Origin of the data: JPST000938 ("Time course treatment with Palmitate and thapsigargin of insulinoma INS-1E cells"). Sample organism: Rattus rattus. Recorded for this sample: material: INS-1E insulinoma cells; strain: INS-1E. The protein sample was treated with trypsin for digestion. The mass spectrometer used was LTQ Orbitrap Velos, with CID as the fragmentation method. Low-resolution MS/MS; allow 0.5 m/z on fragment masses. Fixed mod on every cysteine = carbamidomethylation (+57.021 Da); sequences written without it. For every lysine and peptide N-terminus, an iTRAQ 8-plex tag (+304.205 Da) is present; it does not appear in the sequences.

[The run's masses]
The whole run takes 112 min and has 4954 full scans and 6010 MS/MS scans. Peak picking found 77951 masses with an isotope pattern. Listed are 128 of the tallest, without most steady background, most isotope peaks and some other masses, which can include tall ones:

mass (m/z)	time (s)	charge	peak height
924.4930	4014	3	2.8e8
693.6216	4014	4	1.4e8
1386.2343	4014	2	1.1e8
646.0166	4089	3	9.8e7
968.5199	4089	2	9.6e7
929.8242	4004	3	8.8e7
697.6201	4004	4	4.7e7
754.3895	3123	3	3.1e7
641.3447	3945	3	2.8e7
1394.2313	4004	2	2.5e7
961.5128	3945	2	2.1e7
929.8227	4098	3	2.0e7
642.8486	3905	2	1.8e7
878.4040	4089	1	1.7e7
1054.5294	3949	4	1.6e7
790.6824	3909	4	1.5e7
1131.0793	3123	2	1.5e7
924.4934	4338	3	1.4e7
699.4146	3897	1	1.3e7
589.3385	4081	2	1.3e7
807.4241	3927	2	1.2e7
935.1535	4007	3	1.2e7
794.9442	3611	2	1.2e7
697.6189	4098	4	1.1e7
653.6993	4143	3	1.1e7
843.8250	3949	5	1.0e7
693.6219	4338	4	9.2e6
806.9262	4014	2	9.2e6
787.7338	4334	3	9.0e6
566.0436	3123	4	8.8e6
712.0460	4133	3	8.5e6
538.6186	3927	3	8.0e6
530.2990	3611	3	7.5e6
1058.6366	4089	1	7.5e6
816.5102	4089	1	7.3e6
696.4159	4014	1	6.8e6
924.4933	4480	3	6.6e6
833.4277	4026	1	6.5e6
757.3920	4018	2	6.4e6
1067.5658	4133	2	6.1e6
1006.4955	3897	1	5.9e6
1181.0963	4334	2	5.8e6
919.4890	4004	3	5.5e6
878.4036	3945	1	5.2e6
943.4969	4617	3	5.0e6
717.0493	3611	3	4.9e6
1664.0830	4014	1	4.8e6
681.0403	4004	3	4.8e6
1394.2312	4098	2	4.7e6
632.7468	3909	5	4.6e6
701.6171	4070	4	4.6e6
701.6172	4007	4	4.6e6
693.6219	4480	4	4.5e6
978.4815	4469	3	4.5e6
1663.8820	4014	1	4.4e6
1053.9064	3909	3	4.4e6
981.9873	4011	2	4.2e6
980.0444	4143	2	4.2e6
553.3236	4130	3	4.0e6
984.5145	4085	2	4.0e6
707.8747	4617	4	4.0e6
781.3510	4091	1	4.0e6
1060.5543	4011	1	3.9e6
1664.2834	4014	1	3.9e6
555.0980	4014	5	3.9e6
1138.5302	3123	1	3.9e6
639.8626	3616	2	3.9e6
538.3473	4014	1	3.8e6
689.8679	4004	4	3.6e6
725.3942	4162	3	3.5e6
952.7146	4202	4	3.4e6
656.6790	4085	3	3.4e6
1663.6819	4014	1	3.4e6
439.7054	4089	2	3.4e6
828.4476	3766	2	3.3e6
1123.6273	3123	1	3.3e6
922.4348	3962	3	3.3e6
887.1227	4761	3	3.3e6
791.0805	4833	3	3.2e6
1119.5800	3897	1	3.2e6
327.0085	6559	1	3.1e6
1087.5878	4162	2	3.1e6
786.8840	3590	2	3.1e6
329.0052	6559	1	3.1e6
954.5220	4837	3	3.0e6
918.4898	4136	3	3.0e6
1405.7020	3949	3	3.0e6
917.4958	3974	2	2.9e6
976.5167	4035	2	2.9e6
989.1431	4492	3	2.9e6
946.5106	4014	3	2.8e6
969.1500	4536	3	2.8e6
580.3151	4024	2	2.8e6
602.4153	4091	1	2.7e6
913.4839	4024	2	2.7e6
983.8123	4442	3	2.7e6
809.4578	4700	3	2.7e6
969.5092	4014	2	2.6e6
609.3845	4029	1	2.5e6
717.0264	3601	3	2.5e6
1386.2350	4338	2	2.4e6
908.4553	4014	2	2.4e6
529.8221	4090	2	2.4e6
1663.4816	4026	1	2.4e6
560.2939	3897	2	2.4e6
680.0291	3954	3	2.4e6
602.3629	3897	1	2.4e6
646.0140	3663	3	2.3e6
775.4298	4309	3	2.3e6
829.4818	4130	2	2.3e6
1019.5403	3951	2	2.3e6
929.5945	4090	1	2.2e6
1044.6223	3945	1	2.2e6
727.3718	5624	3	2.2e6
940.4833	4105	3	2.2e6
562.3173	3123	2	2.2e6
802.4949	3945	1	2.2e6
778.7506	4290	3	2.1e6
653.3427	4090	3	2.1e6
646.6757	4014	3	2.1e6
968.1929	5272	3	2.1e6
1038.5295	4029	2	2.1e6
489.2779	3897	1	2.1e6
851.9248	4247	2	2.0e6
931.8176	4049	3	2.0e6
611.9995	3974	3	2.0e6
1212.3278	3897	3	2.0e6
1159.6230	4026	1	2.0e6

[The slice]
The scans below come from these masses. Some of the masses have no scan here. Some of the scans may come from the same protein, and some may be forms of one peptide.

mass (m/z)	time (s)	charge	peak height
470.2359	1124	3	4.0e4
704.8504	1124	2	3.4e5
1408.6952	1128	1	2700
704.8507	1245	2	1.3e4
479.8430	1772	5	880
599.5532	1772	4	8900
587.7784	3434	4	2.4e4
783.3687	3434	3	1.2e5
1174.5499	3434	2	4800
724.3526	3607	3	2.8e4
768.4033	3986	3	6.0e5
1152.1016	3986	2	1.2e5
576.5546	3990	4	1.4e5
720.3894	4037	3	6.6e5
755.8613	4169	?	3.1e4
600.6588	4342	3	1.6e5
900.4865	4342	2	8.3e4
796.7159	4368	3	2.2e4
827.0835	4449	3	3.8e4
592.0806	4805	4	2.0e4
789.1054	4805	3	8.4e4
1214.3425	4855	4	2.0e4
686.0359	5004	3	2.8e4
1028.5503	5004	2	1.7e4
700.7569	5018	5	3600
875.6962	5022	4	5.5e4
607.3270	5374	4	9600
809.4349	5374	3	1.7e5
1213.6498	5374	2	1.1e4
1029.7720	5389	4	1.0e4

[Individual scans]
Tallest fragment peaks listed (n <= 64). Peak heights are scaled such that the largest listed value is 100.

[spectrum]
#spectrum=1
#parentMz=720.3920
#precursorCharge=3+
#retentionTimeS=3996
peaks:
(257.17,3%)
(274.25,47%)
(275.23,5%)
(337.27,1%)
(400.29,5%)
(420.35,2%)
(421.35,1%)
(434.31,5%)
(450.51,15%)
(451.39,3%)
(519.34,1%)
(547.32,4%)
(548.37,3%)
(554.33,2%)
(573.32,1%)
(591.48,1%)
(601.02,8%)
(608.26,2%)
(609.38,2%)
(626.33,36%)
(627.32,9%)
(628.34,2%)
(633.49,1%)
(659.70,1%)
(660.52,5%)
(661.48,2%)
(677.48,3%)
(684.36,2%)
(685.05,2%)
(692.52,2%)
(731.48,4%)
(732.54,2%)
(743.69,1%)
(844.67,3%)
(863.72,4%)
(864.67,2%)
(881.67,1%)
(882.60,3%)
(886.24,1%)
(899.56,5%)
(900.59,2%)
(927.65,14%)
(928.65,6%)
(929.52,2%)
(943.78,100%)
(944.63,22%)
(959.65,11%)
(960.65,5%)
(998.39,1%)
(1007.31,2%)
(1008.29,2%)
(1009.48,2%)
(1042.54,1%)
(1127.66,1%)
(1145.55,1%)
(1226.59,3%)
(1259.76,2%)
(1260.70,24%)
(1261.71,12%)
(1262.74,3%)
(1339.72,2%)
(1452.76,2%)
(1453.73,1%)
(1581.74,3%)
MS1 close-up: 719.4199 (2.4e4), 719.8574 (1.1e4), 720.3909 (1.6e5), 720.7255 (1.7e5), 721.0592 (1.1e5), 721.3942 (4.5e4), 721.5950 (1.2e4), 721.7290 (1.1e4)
Peak identities: b15(2+) at 943.78 | y2 at 274.25 | b9 at 1260.70 | y8(2+) at 450.51 | b9 13C at 1261.71 | b6 at 959.65 | y11(2+) at 601.02 | b3 at 660.52 | b1 at 434.31 | y8 at 899.56 | b6 13C at 960.65 | b4 at 731.48 | b2 at 547.32 | y16(2+) at 863.72 | y8-NH3 at 882.60 | b5 at 844.67 | y2-NH3 at 257.17 | y8 13C at 900.59 | b4 13C at 732.54 | b3 13C at 661.48
Rank 1: ELLALDSVDPEGRADVR (confidence 0.99)

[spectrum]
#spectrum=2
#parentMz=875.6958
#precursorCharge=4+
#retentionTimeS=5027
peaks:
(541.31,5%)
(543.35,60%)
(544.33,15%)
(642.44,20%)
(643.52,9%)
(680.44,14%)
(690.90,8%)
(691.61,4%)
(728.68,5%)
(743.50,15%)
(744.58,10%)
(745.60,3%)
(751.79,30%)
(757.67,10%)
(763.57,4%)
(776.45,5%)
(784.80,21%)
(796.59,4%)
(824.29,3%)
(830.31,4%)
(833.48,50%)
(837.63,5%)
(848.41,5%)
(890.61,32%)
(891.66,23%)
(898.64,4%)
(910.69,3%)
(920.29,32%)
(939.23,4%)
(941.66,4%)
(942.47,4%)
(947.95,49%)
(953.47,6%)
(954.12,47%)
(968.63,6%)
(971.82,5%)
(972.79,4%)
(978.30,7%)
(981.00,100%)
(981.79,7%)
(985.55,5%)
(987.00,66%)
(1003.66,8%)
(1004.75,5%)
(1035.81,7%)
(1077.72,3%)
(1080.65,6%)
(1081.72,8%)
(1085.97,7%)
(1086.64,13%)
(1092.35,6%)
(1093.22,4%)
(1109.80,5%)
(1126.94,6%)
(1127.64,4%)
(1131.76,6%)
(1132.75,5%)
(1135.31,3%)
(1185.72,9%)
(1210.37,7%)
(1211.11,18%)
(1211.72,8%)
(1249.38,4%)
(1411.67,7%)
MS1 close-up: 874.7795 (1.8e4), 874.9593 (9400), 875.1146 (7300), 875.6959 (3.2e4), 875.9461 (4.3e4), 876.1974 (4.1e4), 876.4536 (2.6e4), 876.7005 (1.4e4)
Peak identities: y5 at 543.35 | b19(3+) at 833.48 | y8 at 890.61 | y8 13C at 891.66 | y6 at 642.44 | y5 13C at 544.33 | y7 at 743.50 | b17(3+) at 757.67 | y6 13C at 643.52 | y9 at 1003.66 | y10 at 1131.76 | y9 13C at 1004.75 | y10 13C at 1132.75 | b5 at 898.64 | b19(2+) at 1249.38 | b13(2+) at 942.47
Rank 1: DYVTDDHDREFSVADLSVQIFTVPSLAR (confidence 0.98)

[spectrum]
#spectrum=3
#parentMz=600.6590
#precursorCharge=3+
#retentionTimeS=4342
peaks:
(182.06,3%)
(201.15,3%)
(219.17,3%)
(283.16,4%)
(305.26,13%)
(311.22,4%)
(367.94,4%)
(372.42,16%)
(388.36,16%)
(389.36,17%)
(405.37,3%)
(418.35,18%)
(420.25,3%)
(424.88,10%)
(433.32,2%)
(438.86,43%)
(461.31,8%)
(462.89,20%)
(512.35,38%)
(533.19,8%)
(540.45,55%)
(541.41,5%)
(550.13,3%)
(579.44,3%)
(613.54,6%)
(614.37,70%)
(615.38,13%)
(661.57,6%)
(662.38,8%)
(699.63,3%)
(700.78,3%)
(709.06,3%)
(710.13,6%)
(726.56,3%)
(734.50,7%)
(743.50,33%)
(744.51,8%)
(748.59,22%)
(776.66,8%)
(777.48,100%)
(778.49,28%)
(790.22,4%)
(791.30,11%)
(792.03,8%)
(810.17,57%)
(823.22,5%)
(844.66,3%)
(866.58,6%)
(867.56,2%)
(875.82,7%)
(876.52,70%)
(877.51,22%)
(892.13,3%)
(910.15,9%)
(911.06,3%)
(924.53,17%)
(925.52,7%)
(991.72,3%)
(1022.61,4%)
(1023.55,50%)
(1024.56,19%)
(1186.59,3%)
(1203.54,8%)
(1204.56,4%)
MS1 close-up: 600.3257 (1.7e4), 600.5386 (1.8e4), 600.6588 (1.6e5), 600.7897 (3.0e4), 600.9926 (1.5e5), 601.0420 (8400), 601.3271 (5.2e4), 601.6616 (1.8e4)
Peak identities: y3 at 777.48 | y2 at 614.37 | b5 at 876.52 | b8(2+) at 810.17 | y5 or b6 at 1023.55 | b5(2+) at 438.86 | y5(2+) or b6(2+) at 512.35 | y3 13C at 778.49 | b5 13C at 877.51 | y4(2+) at 462.89 | b4(2+) or y3(2+) at 389.36 | y4 at 924.53 | y2 13C at 615.38 | b3 at 662.38 | y4 13C at 925.52 | b1 at 420.25 | y1 at 182.06 | b7 at 1186.59
Rank 1: DIEDVFYKY (confidence 0.99)

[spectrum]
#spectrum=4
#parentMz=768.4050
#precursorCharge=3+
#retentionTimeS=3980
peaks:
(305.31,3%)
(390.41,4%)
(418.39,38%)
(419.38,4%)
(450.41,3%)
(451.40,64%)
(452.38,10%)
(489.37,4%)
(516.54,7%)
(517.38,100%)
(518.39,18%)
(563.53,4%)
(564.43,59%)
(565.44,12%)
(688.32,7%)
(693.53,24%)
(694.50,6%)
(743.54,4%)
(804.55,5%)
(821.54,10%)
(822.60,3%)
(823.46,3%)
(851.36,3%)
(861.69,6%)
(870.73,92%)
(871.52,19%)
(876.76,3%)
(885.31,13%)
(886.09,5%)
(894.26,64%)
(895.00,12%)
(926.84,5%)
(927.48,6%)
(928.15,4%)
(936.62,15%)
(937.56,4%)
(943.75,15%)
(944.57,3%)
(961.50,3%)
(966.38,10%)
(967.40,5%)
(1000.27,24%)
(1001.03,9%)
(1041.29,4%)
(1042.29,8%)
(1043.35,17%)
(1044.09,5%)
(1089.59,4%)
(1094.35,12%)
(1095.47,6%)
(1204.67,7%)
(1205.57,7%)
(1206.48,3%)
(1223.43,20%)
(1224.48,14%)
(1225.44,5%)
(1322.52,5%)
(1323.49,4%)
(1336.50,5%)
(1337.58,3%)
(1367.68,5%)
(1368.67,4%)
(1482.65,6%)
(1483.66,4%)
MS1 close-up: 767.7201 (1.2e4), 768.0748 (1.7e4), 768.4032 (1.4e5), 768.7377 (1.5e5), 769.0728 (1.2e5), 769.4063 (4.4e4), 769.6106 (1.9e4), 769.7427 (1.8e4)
Peak identities: b2 at 517.38 | b11(2+) at 870.73 | y1 at 451.40 | y11(2+) at 894.26 | y2 at 564.43 | b1 at 418.39 | y3 at 693.53 | b2 13C at 518.39 | y12(2+) at 943.75 | y5 at 936.62 | y11-H2O(2+) or y11-NH3(2+) at 885.31 | y2 13C at 565.44 | y4 at 821.54 | y1 13C at 452.38 | b7 at 1204.67 | b7 13C at 1205.57 | y3 13C at 694.50 | b9 at 1482.65 | b8 at 1367.68 | y4-NH3 at 804.55 | b1 13C at 419.38 | y5 13C at 937.56 | b9 13C at 1483.66 | b8 13C at 1368.67 | b4 at 743.54 | a1 at 390.41 | a2 at 489.37 | b6 at 1089.59 | b5 at 961.50 | y4 13C at 822.60
Rank 1: IVPEW[Dioxidation]QDYDQEIK (confidence 0.90)

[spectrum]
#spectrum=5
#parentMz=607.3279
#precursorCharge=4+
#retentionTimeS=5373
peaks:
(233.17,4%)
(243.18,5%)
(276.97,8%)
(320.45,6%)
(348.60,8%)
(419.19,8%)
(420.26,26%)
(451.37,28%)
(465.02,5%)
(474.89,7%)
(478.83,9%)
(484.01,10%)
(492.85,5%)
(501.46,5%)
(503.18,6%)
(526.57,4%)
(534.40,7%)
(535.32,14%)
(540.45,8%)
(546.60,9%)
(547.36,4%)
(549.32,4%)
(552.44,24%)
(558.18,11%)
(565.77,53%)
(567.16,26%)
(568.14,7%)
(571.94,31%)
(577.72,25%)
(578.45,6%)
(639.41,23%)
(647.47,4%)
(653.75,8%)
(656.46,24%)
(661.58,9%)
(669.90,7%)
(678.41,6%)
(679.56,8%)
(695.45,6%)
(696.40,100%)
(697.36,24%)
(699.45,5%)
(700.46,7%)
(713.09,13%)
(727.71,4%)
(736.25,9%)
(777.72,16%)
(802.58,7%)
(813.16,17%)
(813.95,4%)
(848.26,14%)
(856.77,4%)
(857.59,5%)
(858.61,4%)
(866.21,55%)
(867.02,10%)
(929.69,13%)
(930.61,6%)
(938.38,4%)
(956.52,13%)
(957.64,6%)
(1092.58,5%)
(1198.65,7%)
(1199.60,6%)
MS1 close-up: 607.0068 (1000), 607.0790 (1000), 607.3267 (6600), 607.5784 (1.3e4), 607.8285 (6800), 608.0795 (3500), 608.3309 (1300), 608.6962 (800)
Peak identities: b3 at 696.40 | y12(2+) at 866.21 | y1 at 451.37 | b1 at 420.26 | b8(2+) at 656.46 | b3 13C at 697.36 | y2 at 552.44 | y3 at 639.41 | b11(2+) at 813.16 | b10(2+) at 777.72 | y2-NH3 or b6(2+) at 535.32 | b9(2+) at 713.09 | b5 at 956.52 | y7(2+) at 558.18 | b5(2+) at 478.83 | y10(2+) at 736.25 | y2(2+) at 276.97 | y9(2+) at 679.56 | y4 at 802.58 | y2-H2O at 534.40 | b7 at 1198.65 | b5 13C at 957.64 | b3-H2O at 678.41 | b7 13C at 1199.60 | b8-H2O(2+) at 647.47
Rank 1: DFEPYLEILEAYSTK (confidence 0.99)

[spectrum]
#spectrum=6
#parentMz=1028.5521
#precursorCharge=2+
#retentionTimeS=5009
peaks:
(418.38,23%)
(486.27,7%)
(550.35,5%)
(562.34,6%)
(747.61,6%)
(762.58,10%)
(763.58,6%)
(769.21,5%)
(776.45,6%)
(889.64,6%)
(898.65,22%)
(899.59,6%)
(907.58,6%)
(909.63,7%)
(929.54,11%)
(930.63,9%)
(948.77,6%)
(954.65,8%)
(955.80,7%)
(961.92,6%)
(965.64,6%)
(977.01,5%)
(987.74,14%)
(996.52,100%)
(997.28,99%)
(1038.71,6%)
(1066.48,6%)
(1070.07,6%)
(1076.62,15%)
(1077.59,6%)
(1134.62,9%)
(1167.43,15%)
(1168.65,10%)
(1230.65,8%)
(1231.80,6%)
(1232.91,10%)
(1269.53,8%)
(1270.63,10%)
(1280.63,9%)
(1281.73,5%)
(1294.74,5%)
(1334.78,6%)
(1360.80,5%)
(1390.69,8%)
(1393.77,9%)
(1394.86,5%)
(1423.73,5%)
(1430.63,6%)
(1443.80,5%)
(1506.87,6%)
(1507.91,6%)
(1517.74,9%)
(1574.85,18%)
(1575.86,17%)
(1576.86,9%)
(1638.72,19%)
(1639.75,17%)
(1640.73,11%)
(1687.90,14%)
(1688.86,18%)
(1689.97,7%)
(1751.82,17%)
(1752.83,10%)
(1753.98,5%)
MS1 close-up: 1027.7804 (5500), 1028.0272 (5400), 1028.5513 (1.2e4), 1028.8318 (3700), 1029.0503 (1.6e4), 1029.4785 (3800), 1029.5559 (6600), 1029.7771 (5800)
Peak identities: b1 at 418.38 | y14 at 1638.72 | y14 13C at 1639.75 | b8 at 1167.43 | b5 at 762.58 | b9 at 1280.63 | b10 at 1393.77 | b6 at 909.63 | y7 at 889.64 | b7 at 1038.71 | b11 at 1506.87 | b5 13C at 763.58 | b3 at 562.34 | b11 13C at 1507.91 | y6 at 776.45 | b9 13C at 1281.73 | y10 at 1294.74 | y11 at 1423.73 | y4 at 550.35 | b10 13C at 1394.86
Rank 1: IGSAEFEELLLLM[Oxidation]DR (confidence 0.90)

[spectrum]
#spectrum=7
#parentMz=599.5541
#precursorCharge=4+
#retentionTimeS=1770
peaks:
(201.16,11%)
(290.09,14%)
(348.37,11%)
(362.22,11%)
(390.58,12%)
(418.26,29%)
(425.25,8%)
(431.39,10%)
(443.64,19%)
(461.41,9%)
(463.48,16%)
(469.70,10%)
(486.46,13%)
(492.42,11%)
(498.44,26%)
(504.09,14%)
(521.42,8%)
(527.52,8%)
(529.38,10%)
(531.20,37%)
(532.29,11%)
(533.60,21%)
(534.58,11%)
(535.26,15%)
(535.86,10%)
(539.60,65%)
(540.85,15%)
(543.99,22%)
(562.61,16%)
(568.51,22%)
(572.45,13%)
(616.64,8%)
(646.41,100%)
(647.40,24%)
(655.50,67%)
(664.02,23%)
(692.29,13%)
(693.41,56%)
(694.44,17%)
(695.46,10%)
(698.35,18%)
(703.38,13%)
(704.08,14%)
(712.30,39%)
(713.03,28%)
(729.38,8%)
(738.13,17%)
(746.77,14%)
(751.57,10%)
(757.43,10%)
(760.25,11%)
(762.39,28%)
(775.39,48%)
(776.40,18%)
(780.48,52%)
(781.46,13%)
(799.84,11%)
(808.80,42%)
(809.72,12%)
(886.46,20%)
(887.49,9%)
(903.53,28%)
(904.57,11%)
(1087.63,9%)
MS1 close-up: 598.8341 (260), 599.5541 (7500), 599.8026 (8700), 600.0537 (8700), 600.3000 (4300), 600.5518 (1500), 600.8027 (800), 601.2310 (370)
Peak identities: y5 at 646.41 | b7(2+) at 655.50 | y11(3+) at 539.60 | b4 at 693.41 | b5 at 780.48 | y6 at 775.39 | y11(2+) at 808.80 | b8(2+) at 712.30 | y4 at 531.20 | y3 at 418.26 | y7 at 903.53 | b5-H2O at 762.39 | y5 13C at 647.40 | y9(2+) at 543.99 | y7-NH3 at 886.46 | y6 13C at 776.40 | b4 13C at 694.44 | b9-H2O(2+) at 738.13 | b2 at 463.48 | b5 13C at 781.46 | y7 13C at 904.57 | y4 13C at 532.29 | y10(2+) at 760.25 | b1 at 362.22 | y6-H2O at 757.43 | y7-NH3 13C at 887.49
Rank 1: GTDDSPKNS[Dehydrated]QEDLQDR (confidence 0.85)

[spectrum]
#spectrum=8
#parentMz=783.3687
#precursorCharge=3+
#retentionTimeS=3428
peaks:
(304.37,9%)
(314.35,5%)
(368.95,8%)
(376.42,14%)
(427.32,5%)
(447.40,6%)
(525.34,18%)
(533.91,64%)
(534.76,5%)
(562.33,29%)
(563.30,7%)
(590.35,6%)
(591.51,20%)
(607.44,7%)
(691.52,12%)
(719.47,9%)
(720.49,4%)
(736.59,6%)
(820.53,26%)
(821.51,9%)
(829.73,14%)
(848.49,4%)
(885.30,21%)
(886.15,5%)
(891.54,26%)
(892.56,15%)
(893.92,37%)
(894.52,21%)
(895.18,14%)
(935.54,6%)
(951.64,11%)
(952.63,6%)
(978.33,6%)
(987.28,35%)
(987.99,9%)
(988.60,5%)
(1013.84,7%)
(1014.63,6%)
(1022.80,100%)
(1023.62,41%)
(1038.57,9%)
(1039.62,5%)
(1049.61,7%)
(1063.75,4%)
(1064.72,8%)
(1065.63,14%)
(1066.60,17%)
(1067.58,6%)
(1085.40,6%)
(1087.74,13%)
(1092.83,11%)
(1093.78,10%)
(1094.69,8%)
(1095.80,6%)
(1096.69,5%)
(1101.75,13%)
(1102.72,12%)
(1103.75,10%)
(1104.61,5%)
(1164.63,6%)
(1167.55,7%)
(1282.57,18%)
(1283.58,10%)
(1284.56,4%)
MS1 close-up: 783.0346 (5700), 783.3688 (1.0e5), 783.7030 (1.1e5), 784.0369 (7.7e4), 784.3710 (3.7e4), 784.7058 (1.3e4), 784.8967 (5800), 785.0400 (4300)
Peak identities: y8(2+) at 533.91 | y14(2+) at 893.92 | y16(2+) at 987.28 | b3 at 562.33 | b6 at 891.54 | b5 at 820.53 | y9(2+) at 591.51 | b9 at 1282.57 | y8 at 1066.60 | b6 13C at 892.56 | b1 at 376.42 | y13(2+) at 829.73 | b16(2+) at 1087.74 | b4 at 691.52 | y15(2+) at 951.64 | b9 13C at 1283.58 | b7 at 1038.57 | b5 13C at 821.51 | y5-NH3 at 719.47 | y4(2+) at 304.37 | y5(2+) at 368.95 | b8 at 1167.55 | y4 at 607.44 | y8-NH3 at 1049.61 | b3 13C at 563.30 | y9-NH3 at 1164.63 | y8 13C at 1067.58 | y5 at 736.59 | y7-NH3 at 935.54 | b2 at 447.40 | b7 13C at 1039.62 | y3-NH3 at 427.32 | y2-NH3 at 314.35 | y5-NH3 13C at 720.49 | y6-NH3 at 848.49
Rank 1: AADEEAFEDNSEEYIRR (confidence 0.99)

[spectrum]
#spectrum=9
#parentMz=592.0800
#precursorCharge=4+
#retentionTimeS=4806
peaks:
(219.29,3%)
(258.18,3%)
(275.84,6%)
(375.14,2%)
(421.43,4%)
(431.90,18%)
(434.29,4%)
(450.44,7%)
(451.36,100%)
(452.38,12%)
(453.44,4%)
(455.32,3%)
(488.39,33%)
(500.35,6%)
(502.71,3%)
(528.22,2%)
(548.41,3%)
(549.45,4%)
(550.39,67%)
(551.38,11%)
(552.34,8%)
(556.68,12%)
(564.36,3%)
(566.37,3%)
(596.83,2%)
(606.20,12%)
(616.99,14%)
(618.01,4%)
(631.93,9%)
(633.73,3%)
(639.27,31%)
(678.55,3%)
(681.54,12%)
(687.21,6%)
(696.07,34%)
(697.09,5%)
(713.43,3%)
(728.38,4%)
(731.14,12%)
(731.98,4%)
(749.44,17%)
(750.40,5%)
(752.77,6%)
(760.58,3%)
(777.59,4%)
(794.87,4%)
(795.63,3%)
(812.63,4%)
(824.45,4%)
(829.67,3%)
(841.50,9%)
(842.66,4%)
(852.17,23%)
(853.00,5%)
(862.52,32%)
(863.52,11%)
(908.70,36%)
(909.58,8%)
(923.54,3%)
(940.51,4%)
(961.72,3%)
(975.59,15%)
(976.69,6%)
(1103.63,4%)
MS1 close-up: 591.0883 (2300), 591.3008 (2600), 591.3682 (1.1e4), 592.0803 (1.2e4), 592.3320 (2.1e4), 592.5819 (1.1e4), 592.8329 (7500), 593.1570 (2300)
Peak identities: y1 at 451.36 | y2 at 550.39 | b13(2+) at 908.70 | y9(2+) at 696.07 | b6(2+) at 488.39 | b5 at 862.52 | b12(2+) at 852.17 | b5(2+) at 431.90 | b4 at 749.44 | b6 at 975.59 | b8(2+) at 616.99 | y1 13C at 452.38 | b10(2+) at 731.14 | b9(2+) at 681.54 | b5 13C at 863.52 | y2 13C at 551.38 | y8(2+) at 631.93 | b6 13C at 976.69 | b4 13C at 750.40 | b7 at 1103.63 | y4 at 777.59 | y4-NH3 at 760.58
Rank 1: EGEELIQEEVQNLVK (confidence 0.99)

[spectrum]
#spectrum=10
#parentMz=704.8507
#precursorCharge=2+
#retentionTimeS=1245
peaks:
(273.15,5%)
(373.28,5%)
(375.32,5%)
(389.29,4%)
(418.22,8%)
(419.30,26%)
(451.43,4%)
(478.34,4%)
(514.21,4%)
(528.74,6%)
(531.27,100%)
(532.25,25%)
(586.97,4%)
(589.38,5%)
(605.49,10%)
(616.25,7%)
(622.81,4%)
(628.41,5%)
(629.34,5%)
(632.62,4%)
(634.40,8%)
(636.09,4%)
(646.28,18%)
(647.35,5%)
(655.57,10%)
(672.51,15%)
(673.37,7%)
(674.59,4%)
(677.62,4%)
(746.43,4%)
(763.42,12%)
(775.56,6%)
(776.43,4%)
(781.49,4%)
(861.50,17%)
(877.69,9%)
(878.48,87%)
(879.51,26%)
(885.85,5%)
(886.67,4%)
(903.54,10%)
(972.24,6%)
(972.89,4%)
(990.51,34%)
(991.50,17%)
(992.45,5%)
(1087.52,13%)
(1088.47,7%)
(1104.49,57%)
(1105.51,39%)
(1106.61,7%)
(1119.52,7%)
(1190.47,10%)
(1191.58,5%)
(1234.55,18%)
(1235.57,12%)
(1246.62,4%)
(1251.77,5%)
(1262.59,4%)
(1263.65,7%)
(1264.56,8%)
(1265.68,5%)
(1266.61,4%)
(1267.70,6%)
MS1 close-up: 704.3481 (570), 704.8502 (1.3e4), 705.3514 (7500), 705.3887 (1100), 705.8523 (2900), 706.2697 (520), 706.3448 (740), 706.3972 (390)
Against scan 7, this peptide measures about 986.50 Da lighter. Shared peaks include that scan's y3, y4, y5 and y7.
Peak identities: y4 at 531.27 | b5 at 878.48 | y8 at 990.51 | b1 at 419.30 | b5 13C at 879.51 | y4 13C at 532.25 | y5 at 646.28 | b8 at 1234.55 | b5-NH3 at 861.50 | b8 13C at 1235.57 | b4 at 763.42 | y7 at 903.54 | b3 at 634.40 | y3 at 418.22 | b7 at 1119.52 | y5-NH3 at 629.34 | y5 13C at 647.35 | y5-H2O at 628.41 | y2-NH3 at 273.15 | y4-NH3 at 514.21 | b4-NH3 at 746.43 | a2 at 478.34
Rank 1: NSQEDLQDR (confidence 0.99)

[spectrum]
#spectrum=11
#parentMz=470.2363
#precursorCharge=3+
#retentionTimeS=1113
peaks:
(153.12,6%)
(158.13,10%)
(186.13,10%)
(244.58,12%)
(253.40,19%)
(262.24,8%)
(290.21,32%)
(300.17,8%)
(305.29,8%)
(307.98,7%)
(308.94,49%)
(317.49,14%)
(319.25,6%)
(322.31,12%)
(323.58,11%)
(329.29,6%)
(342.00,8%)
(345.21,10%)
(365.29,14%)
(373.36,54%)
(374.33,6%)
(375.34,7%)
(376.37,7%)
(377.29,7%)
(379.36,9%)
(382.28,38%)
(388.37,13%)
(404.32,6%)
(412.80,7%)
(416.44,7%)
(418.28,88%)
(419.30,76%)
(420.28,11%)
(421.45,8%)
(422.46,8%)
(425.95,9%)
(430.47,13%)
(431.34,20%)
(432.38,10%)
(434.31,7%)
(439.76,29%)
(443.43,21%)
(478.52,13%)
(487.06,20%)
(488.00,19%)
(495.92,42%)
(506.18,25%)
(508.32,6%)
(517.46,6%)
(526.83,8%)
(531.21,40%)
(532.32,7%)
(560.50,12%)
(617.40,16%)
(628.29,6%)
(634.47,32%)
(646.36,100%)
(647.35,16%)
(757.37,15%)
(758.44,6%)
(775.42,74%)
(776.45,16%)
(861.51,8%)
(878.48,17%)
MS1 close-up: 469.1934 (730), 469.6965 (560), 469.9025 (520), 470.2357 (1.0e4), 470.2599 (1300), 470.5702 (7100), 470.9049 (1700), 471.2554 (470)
The same neutral mass as scan 10, in a different charge state, but 2 min earlier. Recurring here: that scan's b3, b5, y3, y4 and y5.
Peak identities: y5 at 646.36 | y3 at 418.28 | y6 at 775.42 | b4-H2O(2+) at 373.36 | y8(2+) at 495.92 | y4 at 531.21 | b4(2+) at 382.28 | b3 at 634.47 | y2 at 290.21 | b5(2+) at 439.76 | y7-H2O(2+) at 443.43 | b5 at 878.48 | y6 13C at 776.45 | y5 13C at 647.35 | b3-NH3 at 617.40 | y6-H2O at 757.37 | y6(2+) at 388.37 | b7(2+) at 560.50 | y5(2+) at 323.58 | y1-NH3 at 158.13 | y6-H2O(2+) at 379.36 | b5-NH3 at 861.51 | y4 13C at 532.32 | y6-H2O 13C at 758.44
Rank 1: NSQEDLQDR (confidence 0.99)

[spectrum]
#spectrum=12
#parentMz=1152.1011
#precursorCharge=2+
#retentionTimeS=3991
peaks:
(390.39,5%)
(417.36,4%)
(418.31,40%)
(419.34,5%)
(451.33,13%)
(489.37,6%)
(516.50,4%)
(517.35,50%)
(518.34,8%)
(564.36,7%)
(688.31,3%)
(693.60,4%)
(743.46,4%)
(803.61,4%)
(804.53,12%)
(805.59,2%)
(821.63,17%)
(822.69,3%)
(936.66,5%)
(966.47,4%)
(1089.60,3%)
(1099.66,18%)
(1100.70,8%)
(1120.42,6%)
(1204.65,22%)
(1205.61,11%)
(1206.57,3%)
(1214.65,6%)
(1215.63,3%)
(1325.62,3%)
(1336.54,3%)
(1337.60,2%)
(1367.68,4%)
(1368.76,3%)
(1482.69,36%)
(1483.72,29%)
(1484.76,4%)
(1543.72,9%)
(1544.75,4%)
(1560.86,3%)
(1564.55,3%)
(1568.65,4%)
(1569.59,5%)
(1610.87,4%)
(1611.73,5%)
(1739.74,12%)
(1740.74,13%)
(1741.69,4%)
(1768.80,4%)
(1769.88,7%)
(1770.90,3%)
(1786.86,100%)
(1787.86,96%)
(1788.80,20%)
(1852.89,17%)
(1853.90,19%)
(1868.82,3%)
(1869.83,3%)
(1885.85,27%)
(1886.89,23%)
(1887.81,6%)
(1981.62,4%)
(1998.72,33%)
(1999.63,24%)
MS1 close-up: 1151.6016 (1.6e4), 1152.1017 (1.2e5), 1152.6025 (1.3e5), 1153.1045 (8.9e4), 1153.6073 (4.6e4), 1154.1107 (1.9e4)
The same neutral mass as scan 4, at another charge and at about the same time. Shared peaks include that scan's b7, b8, b9, y1, y2, y3, y4 and y5.
Peak identities: y11 at 1786.86 | y11 13C at 1787.86 | b2 at 517.35 | b1 at 418.31 | b9 at 1482.69 | b9 13C at 1483.72 | y12 at 1885.85 | y12 13C at 1886.89 | b7 at 1204.65 | b12 13C at 1853.90 | y6 at 1099.66 | y4 at 821.63 | b12 at 1852.89 | b11 13C at 1740.74 | y1 at 451.33 | y4-NH3 at 804.53 | b11 at 1739.74 | b7 13C at 1205.61 | y9-NH3 at 1543.72 | y6 13C at 1100.70 | b2 13C at 518.34 | y2 at 564.36 | y11-NH3 at 1769.88 | a2 at 489.37 | y7 at 1214.65 | a1 at 390.39 | y5 at 936.66 | b1 13C at 419.34 | b10 13C at 1611.73 | y4-H2O at 803.61 | y11-H2O at 1768.80 | b8 at 1367.68 | y9-NH3 13C at 1544.75 | y3 at 693.60 | b4 at 743.46 | b10 at 1610.87 | y9 at 1560.86 | y4 13C at 822.69 | y7 13C at 1215.63 | y12-NH3 13C at 1869.83 | y11-NH3 13C at 1770.90 | b8 13C at 1368.76 | b6 at 1089.60 | y8-NH3 at 1325.62 | y12-NH3 at 1868.82 | y4-NH3 13C at 805.59
Rank 1: IVPEW[Dioxidation]QDYDQEIK (confidence 0.90)

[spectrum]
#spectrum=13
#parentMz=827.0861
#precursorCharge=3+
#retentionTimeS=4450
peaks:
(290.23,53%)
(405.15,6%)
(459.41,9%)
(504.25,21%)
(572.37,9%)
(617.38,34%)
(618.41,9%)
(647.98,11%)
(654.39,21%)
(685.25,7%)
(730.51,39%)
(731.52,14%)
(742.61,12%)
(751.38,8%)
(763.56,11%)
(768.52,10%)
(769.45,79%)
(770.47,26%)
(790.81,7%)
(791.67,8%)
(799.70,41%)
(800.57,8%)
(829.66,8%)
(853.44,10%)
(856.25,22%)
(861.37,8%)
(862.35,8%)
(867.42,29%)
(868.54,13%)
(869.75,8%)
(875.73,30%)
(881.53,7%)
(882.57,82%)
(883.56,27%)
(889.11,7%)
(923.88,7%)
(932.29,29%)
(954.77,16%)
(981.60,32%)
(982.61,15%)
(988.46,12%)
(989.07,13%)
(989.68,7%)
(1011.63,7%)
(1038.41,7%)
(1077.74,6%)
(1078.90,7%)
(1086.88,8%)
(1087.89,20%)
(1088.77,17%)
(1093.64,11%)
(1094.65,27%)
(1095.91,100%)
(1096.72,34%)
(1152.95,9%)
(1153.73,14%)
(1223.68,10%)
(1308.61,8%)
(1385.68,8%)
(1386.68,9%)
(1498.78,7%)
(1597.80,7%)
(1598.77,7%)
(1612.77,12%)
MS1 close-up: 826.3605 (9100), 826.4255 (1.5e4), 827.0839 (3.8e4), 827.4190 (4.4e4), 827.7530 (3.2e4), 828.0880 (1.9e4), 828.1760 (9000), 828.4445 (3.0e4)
Peak identities: b16(2+) at 1095.91 | b5 at 882.57 | b4 at 769.45 | y2 at 290.23 | y13(2+) at 799.70 | y6 at 730.51 | y5 at 617.38 | y8 at 981.60 | b12(2+) at 875.73 | y7 at 867.42 | b13(2+) at 932.29 | y9 at 1094.65 | b5 13C at 883.56 | b4 13C at 770.47 | y14(2+) at 856.25 | b3 at 654.39 | y4 at 504.25 | y8 13C at 982.61 | y6 13C at 731.52 | y7 13C at 868.54 | b14(2+) at 988.46 | b11 at 1612.77 | b7 at 1093.64 | y16(3+) at 647.98 | y10 at 1223.68 | y5 13C at 618.41 | b17(2+) at 1152.95 | y11 at 1386.68 | b9 at 1385.68 | y13 at 1597.80 | b15(2+) at 1038.41 | b10 at 1498.78 | y13 13C at 1598.77 | y3 at 405.15
Rank 1: SFDDIPNYELNHLIVDDR (confidence 0.99)

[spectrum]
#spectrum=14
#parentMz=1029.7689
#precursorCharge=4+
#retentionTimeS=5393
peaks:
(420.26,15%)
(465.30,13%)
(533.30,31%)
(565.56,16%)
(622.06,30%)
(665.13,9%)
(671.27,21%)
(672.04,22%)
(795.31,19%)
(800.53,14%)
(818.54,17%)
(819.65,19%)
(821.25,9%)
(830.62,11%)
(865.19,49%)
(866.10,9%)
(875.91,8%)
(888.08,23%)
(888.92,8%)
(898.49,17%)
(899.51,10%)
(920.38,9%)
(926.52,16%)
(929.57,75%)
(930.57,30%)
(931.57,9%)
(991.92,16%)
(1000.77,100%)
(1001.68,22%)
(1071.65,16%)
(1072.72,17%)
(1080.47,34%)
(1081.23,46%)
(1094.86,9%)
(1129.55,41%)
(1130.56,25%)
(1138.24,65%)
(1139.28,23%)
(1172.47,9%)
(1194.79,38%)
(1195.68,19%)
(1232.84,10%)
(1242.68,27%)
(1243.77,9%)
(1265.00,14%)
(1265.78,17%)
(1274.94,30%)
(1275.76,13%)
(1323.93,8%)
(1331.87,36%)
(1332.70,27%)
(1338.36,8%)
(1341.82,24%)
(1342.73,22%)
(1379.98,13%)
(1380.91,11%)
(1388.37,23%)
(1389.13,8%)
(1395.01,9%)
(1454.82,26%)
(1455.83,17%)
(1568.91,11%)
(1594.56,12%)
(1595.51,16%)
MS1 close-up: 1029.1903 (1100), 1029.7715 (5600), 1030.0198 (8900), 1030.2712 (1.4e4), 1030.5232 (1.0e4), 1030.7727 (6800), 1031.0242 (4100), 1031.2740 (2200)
Peak identities: y13(2+) at 1000.77 | y4 at 929.57 | y15(2+) at 1138.24 | b13(2+) at 865.19 | b8 at 1129.55 | y16(2+) at 1194.79 | y18(2+) at 1331.87 | y14(2+) at 1080.47 | b2 at 533.30 | y17(2+) at 1274.94 | y4 13C at 930.57 | b9(2+) at 622.06 | b9 at 1242.68 | b11 at 1454.82 | b8 13C at 1130.56 | b10 at 1341.82 | y19(2+) at 1388.37 | b10 13C at 1342.73 | b5 at 818.54 | b11 13C at 1455.83 | y17-H2O(2+) at 1265.78 | y14-H2O(2+) at 1071.65 | b1 at 420.26 | b5-H2O at 800.53 | y4(2+) at 465.30 | b25(2+) at 1594.56 | b12 at 1568.91 | y10(2+) at 830.62 | y6 or b18(2+) at 1172.47 | b9 13C at 1243.77 | b22(2+) at 1395.01 | b21(2+) at 1338.36
Rank 1: DLPTSPVDLVINCLDCPENAFLRDQPW[Dioxidation]YK (confidence 0.85)

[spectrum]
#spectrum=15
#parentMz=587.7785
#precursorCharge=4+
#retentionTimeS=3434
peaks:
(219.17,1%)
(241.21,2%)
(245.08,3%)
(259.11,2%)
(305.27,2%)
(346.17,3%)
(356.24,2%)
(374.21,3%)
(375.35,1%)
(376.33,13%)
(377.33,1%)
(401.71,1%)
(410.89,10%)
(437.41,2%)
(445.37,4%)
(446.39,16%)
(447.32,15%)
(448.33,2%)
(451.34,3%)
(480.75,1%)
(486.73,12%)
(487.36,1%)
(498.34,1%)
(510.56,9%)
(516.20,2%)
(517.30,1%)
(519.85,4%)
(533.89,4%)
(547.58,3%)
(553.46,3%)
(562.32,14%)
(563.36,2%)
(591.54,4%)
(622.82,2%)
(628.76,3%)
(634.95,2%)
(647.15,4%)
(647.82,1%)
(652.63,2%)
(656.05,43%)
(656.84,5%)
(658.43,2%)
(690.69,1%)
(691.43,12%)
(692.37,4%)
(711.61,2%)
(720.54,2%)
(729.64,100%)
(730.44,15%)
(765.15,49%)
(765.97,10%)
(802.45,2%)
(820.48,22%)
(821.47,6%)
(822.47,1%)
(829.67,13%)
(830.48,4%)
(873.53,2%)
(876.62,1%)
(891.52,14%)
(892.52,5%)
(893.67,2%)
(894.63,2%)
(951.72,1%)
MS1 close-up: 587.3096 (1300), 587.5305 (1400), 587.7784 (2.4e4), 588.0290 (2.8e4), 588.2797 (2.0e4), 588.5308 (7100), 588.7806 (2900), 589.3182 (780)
The same neutral mass as scan 8, in a different charge state and at about the same time. The peaks in common include that scan's b1, b3, b4, b5, b6, y8(2+), y9(2+) and y13(2+).
Peak identities: y11(2+) at 729.64 | y12(2+) at 765.15 | y10(2+) at 656.05 | b5 at 820.48 | b6(2+) at 446.39 | b6 at 891.52 | b3 at 562.32 | b1 at 376.33 | y13(2+) at 829.67 | b4 at 691.43 | y11(3+) at 486.73 | b5(2+) at 410.89 | y12(3+) at 510.56 | b5 13C at 821.47 | b6 13C at 892.52 | y8(2+) at 533.89 | y9(2+) at 591.54 | b4 13C at 692.37 | b3 13C at 563.36 | b6-H2O at 873.53 | b1 13C at 377.33
Rank 1: AADEEAFEDNSEEYIRR (confidence 0.99)

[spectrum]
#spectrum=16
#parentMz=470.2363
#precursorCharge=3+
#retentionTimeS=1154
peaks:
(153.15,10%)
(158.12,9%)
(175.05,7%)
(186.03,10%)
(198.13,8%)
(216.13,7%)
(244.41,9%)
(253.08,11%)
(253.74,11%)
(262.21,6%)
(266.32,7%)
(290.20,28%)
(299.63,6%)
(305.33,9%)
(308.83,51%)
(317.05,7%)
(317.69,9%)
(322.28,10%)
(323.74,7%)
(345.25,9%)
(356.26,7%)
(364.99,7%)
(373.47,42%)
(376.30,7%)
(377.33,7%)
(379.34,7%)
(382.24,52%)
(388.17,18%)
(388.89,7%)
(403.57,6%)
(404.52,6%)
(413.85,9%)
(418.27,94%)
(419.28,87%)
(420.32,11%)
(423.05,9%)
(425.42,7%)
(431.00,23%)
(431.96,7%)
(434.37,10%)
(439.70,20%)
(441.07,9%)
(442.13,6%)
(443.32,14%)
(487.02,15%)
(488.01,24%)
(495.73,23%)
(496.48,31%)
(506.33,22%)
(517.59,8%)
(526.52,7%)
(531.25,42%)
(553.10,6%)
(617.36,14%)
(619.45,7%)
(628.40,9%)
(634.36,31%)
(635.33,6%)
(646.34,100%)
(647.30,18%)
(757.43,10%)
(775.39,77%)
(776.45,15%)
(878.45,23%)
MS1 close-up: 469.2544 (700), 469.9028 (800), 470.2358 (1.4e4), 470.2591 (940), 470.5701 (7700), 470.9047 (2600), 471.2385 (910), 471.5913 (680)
The same precursor as scan 11. Recurring here: scan 11's y2, y3, y4, y5, y5(2+), y6, y6(2+) and y8(2+).
Peak identities: y5 at 646.34 | y3 at 418.27 | y6 at 775.39 | b4(2+) at 382.24 | y4 at 531.25 | b4-H2O(2+) at 373.47 | b6(2+) at 496.48 | b3 at 634.36 | y2 at 290.20 | b5 at 878.45 | y8(2+) at 495.73 | b2 at 506.33 | b5(2+) at 439.70 | y5 13C at 647.30 | y6(2+) at 388.17 | y6 13C at 776.45 | y7-H2O(2+) at 443.32 | b3-NH3 at 617.36 | y6-H2O at 757.43 | y1-NH3 at 158.12 | y5(2+) at 323.74 | y1 at 175.05 | y4(2+) at 266.32 | y6-H2O(2+) at 379.34 | b3 13C at 635.33
Rank 1: NSQEDLQDR (confidence 0.99)

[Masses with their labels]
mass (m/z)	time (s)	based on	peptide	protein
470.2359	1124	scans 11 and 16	NSQEDLQDR	Tceal5
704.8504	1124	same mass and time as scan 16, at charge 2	NSQEDLQDR	Tceal5
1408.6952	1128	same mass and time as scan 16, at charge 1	NSQEDLQDR	Tceal5
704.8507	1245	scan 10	NSQEDLQDR	Tceal5
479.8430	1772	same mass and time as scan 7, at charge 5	GTDDSPKNS[Dehydrated]QEDLQDR	Tceal5
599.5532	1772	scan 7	GTDDSPKNS[Dehydrated]QEDLQDR	Tceal5
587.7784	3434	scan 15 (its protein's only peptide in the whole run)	AADEEAFEDNSEEYIRR	Cse1l (rests on one peptide)
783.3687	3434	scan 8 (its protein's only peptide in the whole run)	AADEEAFEDNSEEYIRR	Cse1l (rests on one peptide)
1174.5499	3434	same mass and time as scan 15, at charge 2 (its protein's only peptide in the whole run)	AADEEAFEDNSEEYIRR	Cse1l (rests on one peptide)
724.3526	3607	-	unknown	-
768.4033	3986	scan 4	IVPEW[Dioxidation]QDYDQEIK	Uggt1
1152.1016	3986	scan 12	IVPEW[Dioxidation]QDYDQEIK	Uggt1
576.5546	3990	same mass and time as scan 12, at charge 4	IVPEW[Dioxidation]QDYDQEIK	Uggt1
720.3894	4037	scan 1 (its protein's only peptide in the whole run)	ELLALDSVDPEGRADVR	Bag3 (rests on one peptide)
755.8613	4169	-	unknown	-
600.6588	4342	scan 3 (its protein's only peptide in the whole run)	DIEDVFYKY	Srsf1 (rests on one peptide)
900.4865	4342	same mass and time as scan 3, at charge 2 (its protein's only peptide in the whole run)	DIEDVFYKY	Srsf1 (rests on one peptide)
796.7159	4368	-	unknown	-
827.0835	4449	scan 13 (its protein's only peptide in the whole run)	SFDDIPNYELNHLIVDDR	Chst12 (rests on one peptide)
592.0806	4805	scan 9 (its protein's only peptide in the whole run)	EGEELIQEEVQNLVK	Cyp2s1 (rests on one peptide)
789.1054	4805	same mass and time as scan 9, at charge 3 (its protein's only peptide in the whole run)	EGEELIQEEVQNLVK	Cyp2s1 (rests on one peptide)
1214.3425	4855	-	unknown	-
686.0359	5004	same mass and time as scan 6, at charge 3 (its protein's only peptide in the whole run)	IGSAEFEELLLLM[Oxidation]DR	Gprasp2 (rests on one peptide)
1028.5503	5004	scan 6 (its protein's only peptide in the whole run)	IGSAEFEELLLLM[Oxidation]DR	Gprasp2 (rests on one peptide)
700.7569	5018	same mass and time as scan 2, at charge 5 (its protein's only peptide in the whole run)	DYVTDDHDREFSVADLSVQIFTVPSLAR	Ubr2 (rests on one peptide)
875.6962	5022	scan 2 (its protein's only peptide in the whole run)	DYVTDDHDREFSVADLSVQIFTVPSLAR	Ubr2 (rests on one peptide)
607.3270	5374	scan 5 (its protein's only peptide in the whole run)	DFEPYLEILEAYSTK	Sgpl1 (rests on one peptide)
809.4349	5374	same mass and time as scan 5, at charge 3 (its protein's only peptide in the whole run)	DFEPYLEILEAYSTK	Sgpl1 (rests on one peptide)
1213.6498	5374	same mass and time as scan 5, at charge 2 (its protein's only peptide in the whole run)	DFEPYLEILEAYSTK	Sgpl1 (rests on one peptide)
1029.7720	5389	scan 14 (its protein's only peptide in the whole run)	DLPTSPVDLVINCLDCPENAFLRDQPW[Dioxidation]YK	Edc3 (rests on one peptide)

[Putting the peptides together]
- Scans 7, 10, 11 and 16: 2 peptides of Transcription elongation factor A like 5 (Tceal5, M0RDJ7, Rattus norvegicus). These scans cover residues 151-166 of its 235 residues.